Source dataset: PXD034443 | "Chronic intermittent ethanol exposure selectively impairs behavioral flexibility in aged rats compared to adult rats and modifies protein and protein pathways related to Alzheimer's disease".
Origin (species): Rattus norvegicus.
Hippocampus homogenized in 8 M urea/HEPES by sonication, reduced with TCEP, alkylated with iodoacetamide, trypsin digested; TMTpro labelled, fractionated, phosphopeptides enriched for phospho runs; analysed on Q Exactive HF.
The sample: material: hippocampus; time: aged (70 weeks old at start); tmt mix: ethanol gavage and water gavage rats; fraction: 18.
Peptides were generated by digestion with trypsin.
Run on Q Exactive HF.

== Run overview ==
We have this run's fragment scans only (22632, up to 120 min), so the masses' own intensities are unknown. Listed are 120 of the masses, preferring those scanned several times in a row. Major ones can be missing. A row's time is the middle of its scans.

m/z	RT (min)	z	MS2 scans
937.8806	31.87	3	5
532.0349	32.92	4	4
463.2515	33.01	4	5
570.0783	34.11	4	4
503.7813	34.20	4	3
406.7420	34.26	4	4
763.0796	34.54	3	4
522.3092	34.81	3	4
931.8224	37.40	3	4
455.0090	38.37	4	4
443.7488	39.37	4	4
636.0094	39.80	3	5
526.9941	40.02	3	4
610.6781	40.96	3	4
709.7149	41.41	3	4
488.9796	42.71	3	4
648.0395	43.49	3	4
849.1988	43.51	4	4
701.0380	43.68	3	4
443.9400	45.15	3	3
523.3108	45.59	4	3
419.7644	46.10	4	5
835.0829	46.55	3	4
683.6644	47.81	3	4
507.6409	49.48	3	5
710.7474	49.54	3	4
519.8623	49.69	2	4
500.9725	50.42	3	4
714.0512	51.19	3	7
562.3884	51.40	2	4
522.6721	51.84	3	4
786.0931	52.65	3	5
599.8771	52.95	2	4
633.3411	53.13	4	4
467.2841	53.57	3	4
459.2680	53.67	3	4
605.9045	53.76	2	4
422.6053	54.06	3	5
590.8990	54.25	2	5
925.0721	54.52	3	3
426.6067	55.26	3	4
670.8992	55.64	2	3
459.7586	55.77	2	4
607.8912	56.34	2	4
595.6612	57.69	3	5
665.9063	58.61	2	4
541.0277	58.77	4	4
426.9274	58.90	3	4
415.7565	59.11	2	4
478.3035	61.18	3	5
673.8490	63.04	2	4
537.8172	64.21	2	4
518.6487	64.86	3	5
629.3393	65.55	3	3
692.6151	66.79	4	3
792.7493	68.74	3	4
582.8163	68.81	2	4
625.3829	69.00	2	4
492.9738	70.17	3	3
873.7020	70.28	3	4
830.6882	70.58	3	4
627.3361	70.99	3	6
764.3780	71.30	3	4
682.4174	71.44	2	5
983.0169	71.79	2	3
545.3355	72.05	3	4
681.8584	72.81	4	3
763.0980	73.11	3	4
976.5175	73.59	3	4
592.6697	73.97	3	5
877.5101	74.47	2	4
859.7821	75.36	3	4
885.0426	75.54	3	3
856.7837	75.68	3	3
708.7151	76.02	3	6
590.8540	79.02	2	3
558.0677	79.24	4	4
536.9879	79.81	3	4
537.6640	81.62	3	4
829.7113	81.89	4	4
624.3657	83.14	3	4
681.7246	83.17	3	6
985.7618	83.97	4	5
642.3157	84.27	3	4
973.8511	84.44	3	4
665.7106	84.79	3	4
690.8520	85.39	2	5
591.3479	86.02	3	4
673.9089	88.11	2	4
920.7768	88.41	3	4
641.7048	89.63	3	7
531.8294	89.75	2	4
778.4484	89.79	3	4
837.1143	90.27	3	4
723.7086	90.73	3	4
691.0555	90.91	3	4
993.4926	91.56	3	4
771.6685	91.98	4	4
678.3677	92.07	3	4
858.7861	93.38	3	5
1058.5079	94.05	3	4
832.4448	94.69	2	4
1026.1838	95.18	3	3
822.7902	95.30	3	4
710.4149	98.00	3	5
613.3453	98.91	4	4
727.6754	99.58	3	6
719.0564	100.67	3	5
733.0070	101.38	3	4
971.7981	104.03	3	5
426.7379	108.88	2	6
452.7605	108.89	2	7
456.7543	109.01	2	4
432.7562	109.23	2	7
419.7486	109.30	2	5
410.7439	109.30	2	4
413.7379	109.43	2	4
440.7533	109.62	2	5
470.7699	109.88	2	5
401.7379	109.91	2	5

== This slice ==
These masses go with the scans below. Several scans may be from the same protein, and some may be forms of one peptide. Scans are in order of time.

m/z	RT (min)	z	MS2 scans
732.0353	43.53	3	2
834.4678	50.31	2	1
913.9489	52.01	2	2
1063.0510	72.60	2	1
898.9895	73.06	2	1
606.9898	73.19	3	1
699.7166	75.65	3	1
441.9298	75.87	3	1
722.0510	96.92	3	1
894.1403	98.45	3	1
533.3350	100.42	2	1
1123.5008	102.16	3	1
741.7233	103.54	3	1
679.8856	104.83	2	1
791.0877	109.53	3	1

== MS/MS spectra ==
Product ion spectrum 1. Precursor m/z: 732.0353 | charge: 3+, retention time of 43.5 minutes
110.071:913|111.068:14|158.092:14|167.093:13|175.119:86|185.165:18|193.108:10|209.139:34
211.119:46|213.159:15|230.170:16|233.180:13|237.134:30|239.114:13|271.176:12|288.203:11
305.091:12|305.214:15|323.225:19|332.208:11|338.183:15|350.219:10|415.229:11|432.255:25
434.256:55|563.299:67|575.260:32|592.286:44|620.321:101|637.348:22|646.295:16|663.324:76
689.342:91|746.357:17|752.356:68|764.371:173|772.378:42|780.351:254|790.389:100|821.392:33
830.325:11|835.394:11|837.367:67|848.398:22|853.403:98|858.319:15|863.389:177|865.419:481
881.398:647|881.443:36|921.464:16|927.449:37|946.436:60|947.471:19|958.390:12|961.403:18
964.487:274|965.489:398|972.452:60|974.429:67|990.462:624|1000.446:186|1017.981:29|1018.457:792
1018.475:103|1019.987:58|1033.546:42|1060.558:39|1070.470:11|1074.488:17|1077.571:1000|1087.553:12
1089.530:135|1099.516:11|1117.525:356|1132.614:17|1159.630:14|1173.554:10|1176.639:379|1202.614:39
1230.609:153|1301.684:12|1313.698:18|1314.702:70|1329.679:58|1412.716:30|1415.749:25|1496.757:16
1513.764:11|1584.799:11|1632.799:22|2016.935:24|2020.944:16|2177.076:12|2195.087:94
Candidates:
  (tmtpro)-EEGC(cam)THVIVTTAC(cam)GSLR (99%)
From: S-methyl-5'-thioadenosine phosphorylase (Mtap, A0A0G2K583)
Assignments: y10 = 1077.57, H immonium = 110.07, b6 = 1018.46, b5 = 881.40, a6 = 990.46, y8 = 865.42, y11 = 1176.64, b7 = 1117.53, y9 = 964.49, b4 = 780.35, b6-H2O = 1000.45, b5-H2O = 863.39, y7 = 764.37, b8 = 1230.61, a7 = 1089.53, b3 = 620.32, a5 = 853.40, y1 = 175.12, y6 = 663.32, a4 = 752.36, b2 = 563.30, b9 = 1329.68, b1 = 434.26, int TH-CO = 211.12, y5 = 592.29, a8 = 1202.61, int HV-CO = 209.14, y5-NH3 = 575.26, int HV = 237.13, b10-H2O = 1412.72, y4 = 432.26, y8-NH3 = 848.40, y12 = 1313.70, int VI-CO = 185.17, y7-H2O = 746.36, y6-NH3 = 646.30, tag ion = 305.21, int THV = 338.18, int VI = 213.16, y1-NH3 = 158.09, int TH = 239.11, a9 = 1301.68, int C(cam)GS = 305.09, y2-NH3 = 271.18, b7-H2O = 1099.52, b12-H2O = 1584.80, b11-H2O = 1513.76, y2 = 288.20, y4-NH3 = 415.23, int HVI = 350.22

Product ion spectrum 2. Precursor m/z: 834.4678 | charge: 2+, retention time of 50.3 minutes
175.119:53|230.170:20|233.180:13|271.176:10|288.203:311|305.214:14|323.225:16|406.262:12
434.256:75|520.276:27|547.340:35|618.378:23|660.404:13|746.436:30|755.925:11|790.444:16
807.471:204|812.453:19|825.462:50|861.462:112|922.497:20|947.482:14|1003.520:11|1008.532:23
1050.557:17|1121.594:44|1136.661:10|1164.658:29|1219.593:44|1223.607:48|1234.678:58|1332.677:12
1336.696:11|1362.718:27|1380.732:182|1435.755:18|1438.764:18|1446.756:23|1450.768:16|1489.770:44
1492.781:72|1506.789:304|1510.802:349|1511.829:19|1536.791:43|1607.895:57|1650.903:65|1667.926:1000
Candidates:
  (tmtpro)-ELAQQYETILR (99%)
From: Synaptic vesicle glycoprotein 2A (Sv2a, Q02563)
Assignments: prec = 1667.93, y2 = 288.20, b9 = 1380.73, b1 = 434.26, y10 = 1234.68, y1 = 175.12, prec-H2O(2+) = 825.46, y9 = 1121.59, b2 = 547.34, b4 = 746.44, b9-H2O = 1362.72, b3 = 618.38, y7 = 922.50, y8 = 1050.56, tag ion = 305.21, a1 = 406.26, y2-NH3 = 271.18

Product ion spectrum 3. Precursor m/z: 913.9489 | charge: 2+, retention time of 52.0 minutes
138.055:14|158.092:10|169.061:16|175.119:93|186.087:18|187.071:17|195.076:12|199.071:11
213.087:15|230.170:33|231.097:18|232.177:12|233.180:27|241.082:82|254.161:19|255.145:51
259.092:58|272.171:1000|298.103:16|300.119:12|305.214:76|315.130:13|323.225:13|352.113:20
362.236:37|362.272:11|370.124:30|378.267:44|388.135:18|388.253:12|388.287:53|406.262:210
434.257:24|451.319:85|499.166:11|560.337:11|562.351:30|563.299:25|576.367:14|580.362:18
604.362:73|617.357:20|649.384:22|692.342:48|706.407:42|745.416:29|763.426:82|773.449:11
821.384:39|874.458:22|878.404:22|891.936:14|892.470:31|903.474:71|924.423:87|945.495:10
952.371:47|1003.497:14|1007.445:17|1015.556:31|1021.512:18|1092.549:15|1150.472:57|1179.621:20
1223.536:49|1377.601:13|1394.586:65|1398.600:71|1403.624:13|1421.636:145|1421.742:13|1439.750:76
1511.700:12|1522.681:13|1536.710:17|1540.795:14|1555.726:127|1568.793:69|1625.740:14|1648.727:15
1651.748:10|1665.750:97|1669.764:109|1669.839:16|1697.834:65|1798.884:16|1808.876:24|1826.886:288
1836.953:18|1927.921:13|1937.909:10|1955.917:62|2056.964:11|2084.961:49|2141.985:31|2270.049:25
Candidates:
  (tmtpro)-TPTPSDLYC(cam)TDPR (99%)
From: Apical junction component 1 homolog (Ajm1, D3ZTF0)
Assignments: y2 = 272.17, prec = 1826.89, b1 = 406.26, y12 = 1421.64, b11 = 1555.73, y1 = 175.12, y7 = 924.42, tag ion = 305.21, b3 = 604.36, b6 = 903.47, y2-NH3 = 255.15, y10 = 1223.54, a1 = 378.27, b8 = 1179.62, y2-H2O = 254.16, int DP = 213.09, a3 = 576.37, y12-H2O = 1403.62, int PSD = 300.12, y1-NH3 = 158.09

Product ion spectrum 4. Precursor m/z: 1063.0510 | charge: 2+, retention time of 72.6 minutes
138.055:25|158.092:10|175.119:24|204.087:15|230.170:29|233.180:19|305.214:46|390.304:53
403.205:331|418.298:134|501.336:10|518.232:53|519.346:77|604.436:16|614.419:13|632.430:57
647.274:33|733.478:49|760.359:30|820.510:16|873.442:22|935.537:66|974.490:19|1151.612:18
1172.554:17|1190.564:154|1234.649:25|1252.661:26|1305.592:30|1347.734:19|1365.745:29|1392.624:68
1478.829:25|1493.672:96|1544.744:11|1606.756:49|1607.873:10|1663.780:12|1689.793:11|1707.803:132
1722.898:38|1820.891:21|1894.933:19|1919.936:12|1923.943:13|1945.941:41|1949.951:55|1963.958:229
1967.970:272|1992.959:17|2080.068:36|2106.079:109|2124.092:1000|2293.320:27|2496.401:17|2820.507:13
Candidates:
  (tmtpro)-LTLTSDESTLIEDGNGR (99%)
From: Serine incorporator 1 (Serinc1, Q7TNK0)
Assignments: y4 = 403.21, y11 = 1190.56, b1 = 418.30, y16 = 1707.80, y14 = 1493.67, b2 = 519.35, y13 = 1392.62, b6 = 935.54, b3 = 632.43, a1 = 390.30, y5 = 518.23, b4 = 733.48, y15 = 1606.76, tag ion = 305.21, b13 = 1722.90, y6 = 647.27, y7 = 760.36, y12 = 1305.59, b10 = 1365.75, b9 = 1252.66, b9-H2O = 1234.65, b11 = 1478.83, y1 = 175.12, y8 = 873.44, y9 = 974.49, b10-H2O = 1347.73, b8 = 1151.61, y11-H2O = 1172.55, a3 = 604.44, b5 = 820.51, b3-H2O = 614.42, y16-H2O = 1689.79, b12 = 1607.87, y1-NH3 = 158.09, b2-H2O = 501.34

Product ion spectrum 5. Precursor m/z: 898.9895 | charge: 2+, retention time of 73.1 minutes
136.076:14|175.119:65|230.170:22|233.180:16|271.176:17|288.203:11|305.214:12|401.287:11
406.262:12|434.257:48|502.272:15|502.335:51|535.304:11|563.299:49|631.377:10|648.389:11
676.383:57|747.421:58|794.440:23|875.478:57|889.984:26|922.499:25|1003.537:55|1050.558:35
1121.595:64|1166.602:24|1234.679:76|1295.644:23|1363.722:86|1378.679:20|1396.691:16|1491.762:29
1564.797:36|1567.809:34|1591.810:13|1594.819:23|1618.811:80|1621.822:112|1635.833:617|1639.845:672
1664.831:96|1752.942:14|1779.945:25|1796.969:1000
Against scan 2, this peptide measures about 129.04 Da heavier. Recurring here: scan 2's b1, y1, y2, y7, y8, y9 and y10. Shifted by that mass: that scan's b2 to 676.38 (b3 here), b3 to 747.42 (b4 here), b4 to 875.48 (b5 here).
Candidates:
  (tmtpro)-EELAQQYETILR (99%)
From: Synaptic vesicle glycoprotein 2A (Sv2a, Q02563)
Assignments: prec = 1796.97, y11 = 1363.72, y10 = 1234.68, y1 = 175.12, y9 = 1121.60, b4 = 747.42, b3 = 676.38, b5 = 875.48, b6 = 1003.54, y4 = 502.34, b2 = 563.30, b1 = 434.26, y8 = 1050.56, b10-H2O = 1491.76, prec-H2O(2+) = 889.98, y7 = 922.50, b7 = 1166.60, y6 = 794.44, b8 = 1295.64, b9-H2O = 1378.68, y2-NH3 = 271.18, b9 = 1396.69, Y immonium = 136.08, tag ion = 305.21, a1 = 406.26, y2 = 288.20, y3 = 401.29, a2 = 535.30, a3 = 648.39, y5 = 631.38

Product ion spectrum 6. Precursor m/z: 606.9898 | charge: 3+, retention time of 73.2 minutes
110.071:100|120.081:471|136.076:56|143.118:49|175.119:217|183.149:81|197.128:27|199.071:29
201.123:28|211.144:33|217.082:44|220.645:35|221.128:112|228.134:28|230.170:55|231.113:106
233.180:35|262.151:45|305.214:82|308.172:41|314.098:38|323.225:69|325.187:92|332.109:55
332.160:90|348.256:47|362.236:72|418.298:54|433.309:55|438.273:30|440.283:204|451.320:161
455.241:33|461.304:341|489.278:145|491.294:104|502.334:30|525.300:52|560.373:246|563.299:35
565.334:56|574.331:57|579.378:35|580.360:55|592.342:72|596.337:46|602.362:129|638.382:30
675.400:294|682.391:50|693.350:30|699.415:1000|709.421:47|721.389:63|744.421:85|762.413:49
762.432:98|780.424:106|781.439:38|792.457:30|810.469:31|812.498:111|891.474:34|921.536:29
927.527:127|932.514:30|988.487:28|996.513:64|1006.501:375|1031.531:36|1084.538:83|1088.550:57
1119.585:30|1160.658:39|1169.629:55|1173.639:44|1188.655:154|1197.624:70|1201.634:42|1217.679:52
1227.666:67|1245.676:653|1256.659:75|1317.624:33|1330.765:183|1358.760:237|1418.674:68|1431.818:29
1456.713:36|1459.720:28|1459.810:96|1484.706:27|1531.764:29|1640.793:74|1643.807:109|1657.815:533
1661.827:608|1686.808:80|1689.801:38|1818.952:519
Candidates: unidentified

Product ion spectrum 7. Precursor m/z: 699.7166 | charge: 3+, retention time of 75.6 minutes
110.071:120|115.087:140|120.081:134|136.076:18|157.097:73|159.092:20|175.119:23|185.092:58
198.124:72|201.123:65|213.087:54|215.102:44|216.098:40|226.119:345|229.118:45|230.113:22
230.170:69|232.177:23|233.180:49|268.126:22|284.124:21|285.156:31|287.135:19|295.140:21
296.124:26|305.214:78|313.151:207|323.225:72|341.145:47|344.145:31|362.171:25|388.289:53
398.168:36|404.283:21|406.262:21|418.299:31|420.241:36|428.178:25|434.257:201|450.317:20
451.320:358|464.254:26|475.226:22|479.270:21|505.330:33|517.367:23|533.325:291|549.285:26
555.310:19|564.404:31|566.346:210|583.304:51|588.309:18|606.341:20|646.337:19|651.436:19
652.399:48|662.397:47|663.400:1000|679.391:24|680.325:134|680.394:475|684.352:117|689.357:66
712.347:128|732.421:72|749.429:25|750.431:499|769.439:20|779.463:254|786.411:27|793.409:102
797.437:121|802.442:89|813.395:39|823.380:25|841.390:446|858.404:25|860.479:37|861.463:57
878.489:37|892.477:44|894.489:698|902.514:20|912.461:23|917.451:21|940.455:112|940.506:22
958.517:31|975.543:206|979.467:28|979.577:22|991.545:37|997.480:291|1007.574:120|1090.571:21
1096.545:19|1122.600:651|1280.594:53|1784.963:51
Candidates:
  (tmtpro)-EVFVDIDPQSPDK(tmtpro) (99%)
From: Protein arginine methyltransferase NDUFAF7, mitochondrial (Ndufaf7, Q5XI79)
Assignments: y3 = 663.40, b5 = 894.49, b7 = 1122.60, y4 = 750.43, b3 = 680.39, y1 = 451.32, int PQ = 226.12, b2 = 533.33, b4 = 779.46, y2 = 566.35, int PQS = 313.15, y6 = 975.54, b1 = 434.26, F immonium = 120.08, b6 = 1007.57, tag ion = 305.21, int SP-CO = 157.10, int PQ-CO = 198.12, y4-H2O = 732.42, int DI-CO = 201.12, int SP = 185.09, y5-NH3 = 861.46, int DP = 213.09, a3 = 652.40, int DPQ = 341.15, int DI = 229.12, int VD = 215.10, int QS = 216.10, y5 = 878.49, y5-H2O = 860.48, a2 = 505.33, int DID = 344.15, y6-NH3 = 958.52, int FVD = 362.17, int DPQS = 428.18, a6 = 979.58, int PQS-H2O = 295.14, y7 = 1090.57, y6-H2O(2+) = 479.27, a1 = 406.26

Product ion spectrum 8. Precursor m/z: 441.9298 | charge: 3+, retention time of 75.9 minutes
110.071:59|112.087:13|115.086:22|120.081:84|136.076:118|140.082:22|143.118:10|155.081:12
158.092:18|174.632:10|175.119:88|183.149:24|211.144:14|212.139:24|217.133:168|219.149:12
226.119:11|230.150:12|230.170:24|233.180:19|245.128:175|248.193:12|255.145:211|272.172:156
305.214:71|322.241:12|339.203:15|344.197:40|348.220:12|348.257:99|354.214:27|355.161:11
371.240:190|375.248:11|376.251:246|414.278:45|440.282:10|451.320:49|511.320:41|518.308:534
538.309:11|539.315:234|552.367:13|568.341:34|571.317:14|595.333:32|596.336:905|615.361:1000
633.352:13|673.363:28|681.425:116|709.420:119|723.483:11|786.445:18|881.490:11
Candidates:
  (tmtpro)-AYGLPFVPR (99%)
From: Apical junction component 1 homolog (Ajm1, D3ZTF0)
Assignments: y5 = 615.36, b3 = 596.34, y4 = 518.31, b1 = 376.25, b2 = 539.32, y2-NH3 = 255.15, y3 = 371.24, int PF = 245.13, int PF-CO = 217.13, y2 = 272.17, b4 = 709.42, Y immonium = 136.08, a4 = 681.43, a1 = 348.26, y1 = 175.12, F immonium = 120.08, tag ion = 305.21, a2 = 511.32, int PFV = 344.20, a3 = 568.34, y3-NH3 = 354.21, int LP-CO = 183.15, y1-NH3 = 158.09, int LP = 211.14, R-NH3 immonium = 112.09

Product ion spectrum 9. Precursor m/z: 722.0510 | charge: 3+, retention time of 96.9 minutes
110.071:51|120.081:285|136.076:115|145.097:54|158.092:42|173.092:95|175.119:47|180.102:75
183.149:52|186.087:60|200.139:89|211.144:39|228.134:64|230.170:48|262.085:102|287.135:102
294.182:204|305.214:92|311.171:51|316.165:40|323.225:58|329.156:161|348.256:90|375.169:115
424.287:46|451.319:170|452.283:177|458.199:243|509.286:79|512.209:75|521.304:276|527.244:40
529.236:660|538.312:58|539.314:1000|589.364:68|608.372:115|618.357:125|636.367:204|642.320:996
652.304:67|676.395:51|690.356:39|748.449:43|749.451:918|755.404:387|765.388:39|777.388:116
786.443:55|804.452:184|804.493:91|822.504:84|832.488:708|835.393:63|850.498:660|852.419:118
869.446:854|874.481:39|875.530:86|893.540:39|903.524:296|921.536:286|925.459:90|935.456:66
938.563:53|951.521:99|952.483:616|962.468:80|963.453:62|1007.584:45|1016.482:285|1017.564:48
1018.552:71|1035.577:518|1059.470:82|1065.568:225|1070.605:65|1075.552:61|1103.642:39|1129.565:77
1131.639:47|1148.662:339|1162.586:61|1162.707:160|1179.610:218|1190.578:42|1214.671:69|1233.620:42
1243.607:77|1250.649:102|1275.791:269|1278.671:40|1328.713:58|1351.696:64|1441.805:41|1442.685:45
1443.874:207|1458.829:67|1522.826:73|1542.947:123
Candidates:
  (tmtpro)-FSPLTANLM(ox)NLLAEN(-nh3)GR (70%)
From: ATP synthase peripheral stalk subunit OSCP, mitochondrial (Atp5po, Q06647), if the peptide is right
Assignments: b2 = 539.31, y6 = 642.32, b4 = 749.45, y8 = 869.45, b5-H2O = 832.49, y5 = 529.24, b5 = 850.50, y9-CH4SO = 952.48, b7 = 1035.58, y7 = 755.40, b8 = 1148.66, b6-H2O = 903.52, b6 = 921.54, F immonium = 120.08, y9 = 1016.48, b2-H2O = 521.30, y4 = 458.20, y10-CH4SO = 1065.57, y11-CH4SO = 1179.61, b3 = 636.37, b1 = 452.28, y3 = 329.16, b3-H2O = 618.36, y8-NH3 = 852.42, a3 = 608.37, int NLM(ox) = 375.17, int TAN = 287.14, int M(ox)N = 262.09, y12-CH4SO = 1250.65, int TA = 173.09, tag ion = 305.21, int NL-CO = 200.14, a5 = 822.50, y11 = 1243.61, y10 = 1129.57, y5-NH3 = 512.21, b11 = 1522.83, b7-NH3 = 1018.55, b11-CH4SO = 1458.83, int NL = 228.13, y13-CH4SO = 1351.70, int AN = 186.09, int TA-CO = 145.10, int PL-CO = 183.15, b7-H2O = 1017.56, y1 = 175.12, b8-NH3 = 1131.64, a1 = 424.29, a7 = 1007.58, y1-NH3 = 158.09, b9-NH3 = 1278.67, int PL = 211.14, a6 = 893.54

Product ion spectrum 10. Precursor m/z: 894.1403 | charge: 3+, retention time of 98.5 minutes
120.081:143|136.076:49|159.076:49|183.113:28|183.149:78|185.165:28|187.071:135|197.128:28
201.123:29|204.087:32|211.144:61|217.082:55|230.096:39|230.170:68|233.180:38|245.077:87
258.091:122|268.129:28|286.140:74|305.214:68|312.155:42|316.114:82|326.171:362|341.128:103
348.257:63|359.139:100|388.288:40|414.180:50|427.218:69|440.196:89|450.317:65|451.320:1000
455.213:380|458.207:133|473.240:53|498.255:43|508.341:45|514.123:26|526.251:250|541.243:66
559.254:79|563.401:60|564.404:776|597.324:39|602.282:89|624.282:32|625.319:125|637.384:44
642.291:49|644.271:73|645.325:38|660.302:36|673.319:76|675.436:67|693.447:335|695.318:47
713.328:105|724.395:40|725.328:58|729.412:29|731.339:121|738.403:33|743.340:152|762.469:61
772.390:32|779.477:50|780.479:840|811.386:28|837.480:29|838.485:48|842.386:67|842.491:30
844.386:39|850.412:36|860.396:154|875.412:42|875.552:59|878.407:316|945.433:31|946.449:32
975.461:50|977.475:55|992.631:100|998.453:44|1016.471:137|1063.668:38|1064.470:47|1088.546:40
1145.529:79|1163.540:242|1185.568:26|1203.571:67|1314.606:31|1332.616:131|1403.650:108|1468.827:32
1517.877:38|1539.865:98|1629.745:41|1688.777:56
Candidates:
  GEVPC(cam)TVTTAFPLDEAVLSELK(tmtpro) (99%)
From: ATP synthase peripheral stalk subunit OSCP, mitochondrial (Atp5po, Q06647)
Assignments: y1 = 451.32, y4 = 780.48, y2 = 564.40, int PLDE = 455.21, int EVP = 326.17, y3 = 693.45, int PLDEA = 526.25, b11 = 1163.54, b7 = 743.34, F immonium = 120.08, b10 = 1016.47, b2 = 187.07, int VPC(cam)T = 458.21, int PLDEAV = 625.32, int PC(cam) = 258.09, int PC(cam)T-H2O = 341.13, int PC(cam)T = 359.14, y6 = 992.63, int DE = 245.08, int DEA = 316.11, b11-H2O = 1145.53, int PC(cam)TVT = 559.25, int PL-CO = 183.15, b3 = 286.14, b6 = 644.27, tag ion = 305.21, y3-H2O = 675.44, y4-H2O = 762.47, int PL = 211.14, y5-H2O = 875.55, b7-H2O = 725.33, b16 = 1688.78, int SE = 217.08, int FPLD = 473.24, a2 = 159.08, b10-H2O = 998.45, int PC(cam)-CO = 230.10, b8 = 844.39, y7 = 1063.67, y11 = 1517.88, int PC(cam)TVTT = 660.30, b9 = 945.43, int TV = 201.12, int TV-H2O = 183.11, b3-H2O = 268.13, int VP = 197.13

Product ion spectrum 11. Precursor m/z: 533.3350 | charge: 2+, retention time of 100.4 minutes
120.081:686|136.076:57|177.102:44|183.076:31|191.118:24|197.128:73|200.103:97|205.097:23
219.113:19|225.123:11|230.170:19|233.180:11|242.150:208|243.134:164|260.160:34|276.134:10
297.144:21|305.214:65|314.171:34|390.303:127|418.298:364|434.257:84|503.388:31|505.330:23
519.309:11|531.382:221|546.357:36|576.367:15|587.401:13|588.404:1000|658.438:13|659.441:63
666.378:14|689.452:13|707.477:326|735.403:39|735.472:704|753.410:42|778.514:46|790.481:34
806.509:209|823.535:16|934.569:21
Candidates:
  (tmtpro)-LIGFAQL (99%)
From: Serine/threonine-protein kinase OSR1 (Oxsr1, A0A8I5ZNK2) (or a close relative)
Assignments: b3 = 588.40, b4 = 735.47, F immonium = 120.08, b1 = 418.30, a4 = 707.48, b2 = 531.38, b5 = 806.51, y2-H2O = 242.15, y2-NH3 = 243.13, a1 = 390.30, int AQ = 200.10, tag ion = 305.21, a5 = 778.51, int GF-CO = 177.10, y2 = 260.16, y3-NH3 = 314.17, a2 = 503.39, int FA-CO = 191.12, int GF = 205.10, b6 = 934.57, int FA = 219.11, int GFA = 276.13

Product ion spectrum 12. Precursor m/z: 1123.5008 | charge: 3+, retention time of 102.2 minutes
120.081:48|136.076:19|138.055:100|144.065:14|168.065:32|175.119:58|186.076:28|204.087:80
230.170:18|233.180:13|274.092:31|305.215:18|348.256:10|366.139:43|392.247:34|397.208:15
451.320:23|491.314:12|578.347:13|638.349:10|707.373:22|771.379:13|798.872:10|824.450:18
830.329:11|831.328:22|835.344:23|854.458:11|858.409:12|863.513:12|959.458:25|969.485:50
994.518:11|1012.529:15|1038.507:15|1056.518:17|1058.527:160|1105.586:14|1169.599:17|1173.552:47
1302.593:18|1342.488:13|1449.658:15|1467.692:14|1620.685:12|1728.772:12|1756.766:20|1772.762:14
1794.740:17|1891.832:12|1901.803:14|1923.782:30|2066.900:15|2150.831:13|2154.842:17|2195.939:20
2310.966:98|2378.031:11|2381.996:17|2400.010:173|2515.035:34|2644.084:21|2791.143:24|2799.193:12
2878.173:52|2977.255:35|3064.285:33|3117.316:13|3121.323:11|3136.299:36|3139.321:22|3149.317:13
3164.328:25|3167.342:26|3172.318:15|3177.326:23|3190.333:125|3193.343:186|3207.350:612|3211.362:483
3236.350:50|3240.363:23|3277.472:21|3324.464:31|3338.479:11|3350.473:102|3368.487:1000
Candidates:
  (tmtpro)-SVSFEDSLFEEC(cam)YFEDVTSSNTFFR and a sodium ion in place of a proton (+21.982 Da), position not fixed by the fragments (90%)
From: Synaptic vesicle glycoprotein 2A (Sv2a, Q02563)
Assignments: prec = 3368.49, y19 = 2400.01, y9 = 1058.53, b16 = 2310.97, y1 = 175.12, y23 = 2878.17, b6 = 969.49, F immonium = 120.08, y10 = 1173.55, y24 = 2977.26, y20 = 2515.04, b1 = 392.25, y15 = 1923.78, y8 = 959.46, y22 = 2791.14, b24-NH3 = 3177.33, y21 = 2644.08, b12 = 1756.77, b15 = 2195.94, Y immonium = 136.08, y11 = 1302.59, tag ion = 305.22, y19-H2O = 2382.00, b7 = 1056.52, b8 = 1169.60, b7-H2O = 1038.51, y12 = 1449.66, b14 = 2066.90, y14 = 1772.76, b3 = 578.35, y6 = 771.38, y7 = 858.41, a12 = 1728.77, b21 = 2799.19, b2 = 491.31, b5 = 854.46

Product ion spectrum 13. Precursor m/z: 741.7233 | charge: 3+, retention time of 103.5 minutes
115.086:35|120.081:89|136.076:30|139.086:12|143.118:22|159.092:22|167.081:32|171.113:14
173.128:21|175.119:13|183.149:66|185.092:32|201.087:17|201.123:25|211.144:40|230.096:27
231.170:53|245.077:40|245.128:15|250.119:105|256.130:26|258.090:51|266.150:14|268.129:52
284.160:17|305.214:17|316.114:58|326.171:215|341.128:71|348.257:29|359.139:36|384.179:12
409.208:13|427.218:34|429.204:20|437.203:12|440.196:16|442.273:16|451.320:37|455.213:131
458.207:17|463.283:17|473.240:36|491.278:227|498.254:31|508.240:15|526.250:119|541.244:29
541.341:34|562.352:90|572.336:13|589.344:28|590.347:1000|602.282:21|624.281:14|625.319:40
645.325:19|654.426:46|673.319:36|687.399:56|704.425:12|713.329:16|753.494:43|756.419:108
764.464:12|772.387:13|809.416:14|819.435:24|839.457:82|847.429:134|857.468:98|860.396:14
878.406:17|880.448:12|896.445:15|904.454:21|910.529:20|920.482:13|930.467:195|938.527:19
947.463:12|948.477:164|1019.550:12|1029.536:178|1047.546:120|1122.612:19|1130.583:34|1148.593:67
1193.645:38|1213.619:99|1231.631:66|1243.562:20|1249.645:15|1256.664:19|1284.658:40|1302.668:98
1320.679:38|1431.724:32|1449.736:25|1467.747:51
Candidates:
  (tmtpro)-GEVPC(cam)TVTTAFPLDEAVL (99%)
From: ATP synthase peripheral stalk subunit OSCP, mitochondrial (Atp5po, Q06647)
Assignments: b3 = 590.35, b2 = 491.28, int EVP = 326.17, b6-H2O = 930.47, b7-H2O = 1029.54, b6 = 948.48, b5 = 847.43, int PLDE = 455.21, b7 = 1047.55, int PLDEA = 526.25, y7 = 756.42, b10-H2O = 1302.67, a3 = 562.35, F immonium = 120.08, int PC(cam)T-H2O = 341.13, b8 = 1148.59, b9-H2O = 1231.63, int PL-CO = 183.15, int DEA = 316.11, b4 = 687.40, y2 = 231.17, int PC(cam) = 258.09, b11 = 1467.75, int PLDEAV = 625.32, int PL = 211.14, int DE = 245.08, b10 = 1320.68, int PC(cam)T = 359.14, int FPLD = 473.24, b8-H2O = 1130.58, int PC(cam)-CO = 230.10, b11-H2O = 1449.74, int TV = 201.12, a5 = 819.44, int AV-CO = 143.12, int TV-CO = 173.13, a2 = 463.28, int VPC(cam)T = 458.21, tag ion = 305.21, int EA = 201.09, int FP = 245.13, b9 = 1249.65, int AV = 171.11, b3-H2O = 572.34, a6 = 920.48, a7 = 1019.55

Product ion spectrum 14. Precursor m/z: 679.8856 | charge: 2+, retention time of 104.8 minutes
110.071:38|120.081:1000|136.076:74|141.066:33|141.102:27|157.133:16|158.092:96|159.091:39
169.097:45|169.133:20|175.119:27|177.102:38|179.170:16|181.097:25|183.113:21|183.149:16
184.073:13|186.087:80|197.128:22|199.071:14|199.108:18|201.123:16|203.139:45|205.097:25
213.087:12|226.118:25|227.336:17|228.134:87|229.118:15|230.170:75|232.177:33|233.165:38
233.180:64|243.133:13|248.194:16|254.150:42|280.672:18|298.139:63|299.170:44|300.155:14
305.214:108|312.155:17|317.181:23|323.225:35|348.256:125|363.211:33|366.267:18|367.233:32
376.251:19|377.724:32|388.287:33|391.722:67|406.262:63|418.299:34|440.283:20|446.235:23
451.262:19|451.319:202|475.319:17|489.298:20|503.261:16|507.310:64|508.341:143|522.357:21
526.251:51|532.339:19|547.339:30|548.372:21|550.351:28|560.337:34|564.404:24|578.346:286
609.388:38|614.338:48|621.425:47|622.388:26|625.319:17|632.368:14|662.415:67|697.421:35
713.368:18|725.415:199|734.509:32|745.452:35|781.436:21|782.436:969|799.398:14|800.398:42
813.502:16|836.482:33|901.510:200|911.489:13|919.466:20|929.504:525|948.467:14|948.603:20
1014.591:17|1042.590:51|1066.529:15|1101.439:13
Candidates:
  (tmtpro)-TTAFGFLNAL (99%)
From: Synaptic vesicle glycoprotein 2A (Sv2a, Q02563)
Assignments: F immonium = 120.08, b5 = 782.44, b6 = 929.50, b3 = 578.35, a6 = 901.51, b4 = 725.42, tag ion = 305.21, int NA-CO = 158.09, int LN = 228.13, int NA = 186.09, b2 = 507.31, b1 = 406.26, b7 = 1042.59, y2 = 203.14, y3-H2O = 299.17, int FG-CO = 177.10, a4 = 697.42, b3-H2O = 560.34, a3 = 550.35, int FG = 205.10, y3 = 317.18, b2-H2O = 489.30, a7 = 1014.59, y3-NH3 = 300.16, b6-H2O = 911.49

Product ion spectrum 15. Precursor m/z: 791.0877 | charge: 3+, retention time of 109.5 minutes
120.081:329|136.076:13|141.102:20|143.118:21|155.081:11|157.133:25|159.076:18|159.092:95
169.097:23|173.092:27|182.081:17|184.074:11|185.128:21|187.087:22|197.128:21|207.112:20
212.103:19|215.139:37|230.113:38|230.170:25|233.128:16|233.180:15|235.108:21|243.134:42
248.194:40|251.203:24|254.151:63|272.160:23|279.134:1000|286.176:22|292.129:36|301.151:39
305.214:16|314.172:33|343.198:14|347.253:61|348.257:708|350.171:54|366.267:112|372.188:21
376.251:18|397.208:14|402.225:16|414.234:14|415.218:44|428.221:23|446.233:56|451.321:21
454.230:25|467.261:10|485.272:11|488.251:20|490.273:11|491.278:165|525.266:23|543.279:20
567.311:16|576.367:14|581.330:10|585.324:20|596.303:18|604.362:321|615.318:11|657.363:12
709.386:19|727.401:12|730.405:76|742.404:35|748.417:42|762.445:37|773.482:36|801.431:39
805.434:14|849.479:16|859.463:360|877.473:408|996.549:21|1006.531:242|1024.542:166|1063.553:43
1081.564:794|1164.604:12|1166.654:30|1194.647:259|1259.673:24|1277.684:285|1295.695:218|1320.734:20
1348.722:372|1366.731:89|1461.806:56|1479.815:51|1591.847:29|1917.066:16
Candidates:
  (tmtpro)-ADIWSFGITAIELATGAAPY (99%)
From: Serine/threonine-protein kinase OSR1 (Oxsr1, A0A8I5ZNK2)
Assignments: y2 = 279.13, b7 = 1081.56, a1 = 348.26, b5 = 877.47, b10-H2O = 1348.72, b5-H2O = 859.46, F immonium = 120.08, b3 = 604.36, b9-H2O = 1277.68, b8 = 1194.65, b6-H2O = 1006.53, b9 = 1295.70, b6 = 1024.54, b2 = 491.28, W immonium = 159.09, b10 = 1366.73, int GIT-H2O = 254.15, b11-H2O = 1461.81, y3 = 350.17, b11 = 1479.82, int TAIE = 415.22, b7-H2O = 1063.55, int IE = 243.13, int ATGA = 301.15, int ATG = 230.11, int IT = 215.14, int SFG = 292.13, int AIE = 314.17, a8 = 1166.65, int TA = 173.09, int AI-CO = 157.13, int AP = 169.10, int GIT = 272.16, int ITA = 286.18, int SF = 235.11, a6 = 996.55, int AI = 185.13, int IT-H2O = 197.13, int SF-CO = 207.11, int AP-CO = 141.10, int ATG-H2O = 212.10, int TG = 159.08, b1 = 376.25, y1 = 182.08, a5 = 849.48, tag ion = 305.21, a3 = 576.37, int GITA = 343.20, Y immonium = 136.08, int TA-H2O = 155.08

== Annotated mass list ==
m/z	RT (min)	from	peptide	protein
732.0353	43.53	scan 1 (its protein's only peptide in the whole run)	(tmtpro)-EEGC(cam)THVIVTTAC(cam)GSLR	Mtap (rests on one peptide)
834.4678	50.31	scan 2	(tmtpro)-ELAQQYETILR	Sv2a
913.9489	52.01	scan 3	(tmtpro)-TPTPSDLYC(cam)TDPR	Ajm1
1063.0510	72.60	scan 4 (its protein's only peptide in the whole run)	(tmtpro)-LTLTSDESTLIEDGNGR	Serinc1 (rests on one peptide)
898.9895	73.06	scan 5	(tmtpro)-EELAQQYETILR	Sv2a
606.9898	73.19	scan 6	unknown	-
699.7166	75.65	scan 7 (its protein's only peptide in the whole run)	(tmtpro)-EVFVDIDPQSPDK(tmtpro)	Ndufaf7 (rests on one peptide)
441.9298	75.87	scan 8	(tmtpro)-AYGLPFVPR	Ajm1
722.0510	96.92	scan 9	(tmtpro)-FSPLTANLM(ox)NLLAEN(-nh3)GR (uncertain)	Atp5po, if the peptide is right
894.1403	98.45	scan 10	GEVPC(cam)TVTTAFPLDEAVLSELK(tmtpro)	Atp5po
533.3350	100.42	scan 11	(tmtpro)-LIGFAQL	Oxsr1 (or a close relative)
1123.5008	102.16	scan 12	(tmtpro)-SVSFEDSLFEEC(cam)YFEDVTSSNTFFR with a sodium ion in place of a proton (+21.982 Da); the site is not settled	Sv2a
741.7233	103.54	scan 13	(tmtpro)-GEVPC(cam)TVTTAFPLDEAVL	Atp5po
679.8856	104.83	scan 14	(tmtpro)-TTAFGFLNAL	Sv2a
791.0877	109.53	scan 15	(tmtpro)-ADIWSFGITAIELATGAAPY	Oxsr1

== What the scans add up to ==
- Scans 2, 5, 12 and 14: 4 peptides of Synaptic vesicle glycoprotein 2A (Sv2a, Q02563). These scans cover residues 146-157, 523-547 and 683-692 of its 742 residues.
- Scans 3 and 8: 2 peptides of Apical junction component 1 homolog (Ajm1, D3ZTF0). These scans cover residues 238-250 and 351-359 of its 974 residues.
- Scans 10 and 13: 2 peptides of ATP synthase peripheral stalk subunit OSCP, mitochondrial (Atp5po, Q06647). These scans cover residues 137-158 of its 213 residues. Scan 9 may belong here too.
- Scans 11 and 15: 2 peptides of Serine/threonine-protein kinase OSR1 (Oxsr1, A0A8I5ZNK2). These scans cover residues 208-227 and 519-525 of its 528 residues. 1 of the peptides could also come from a close relative.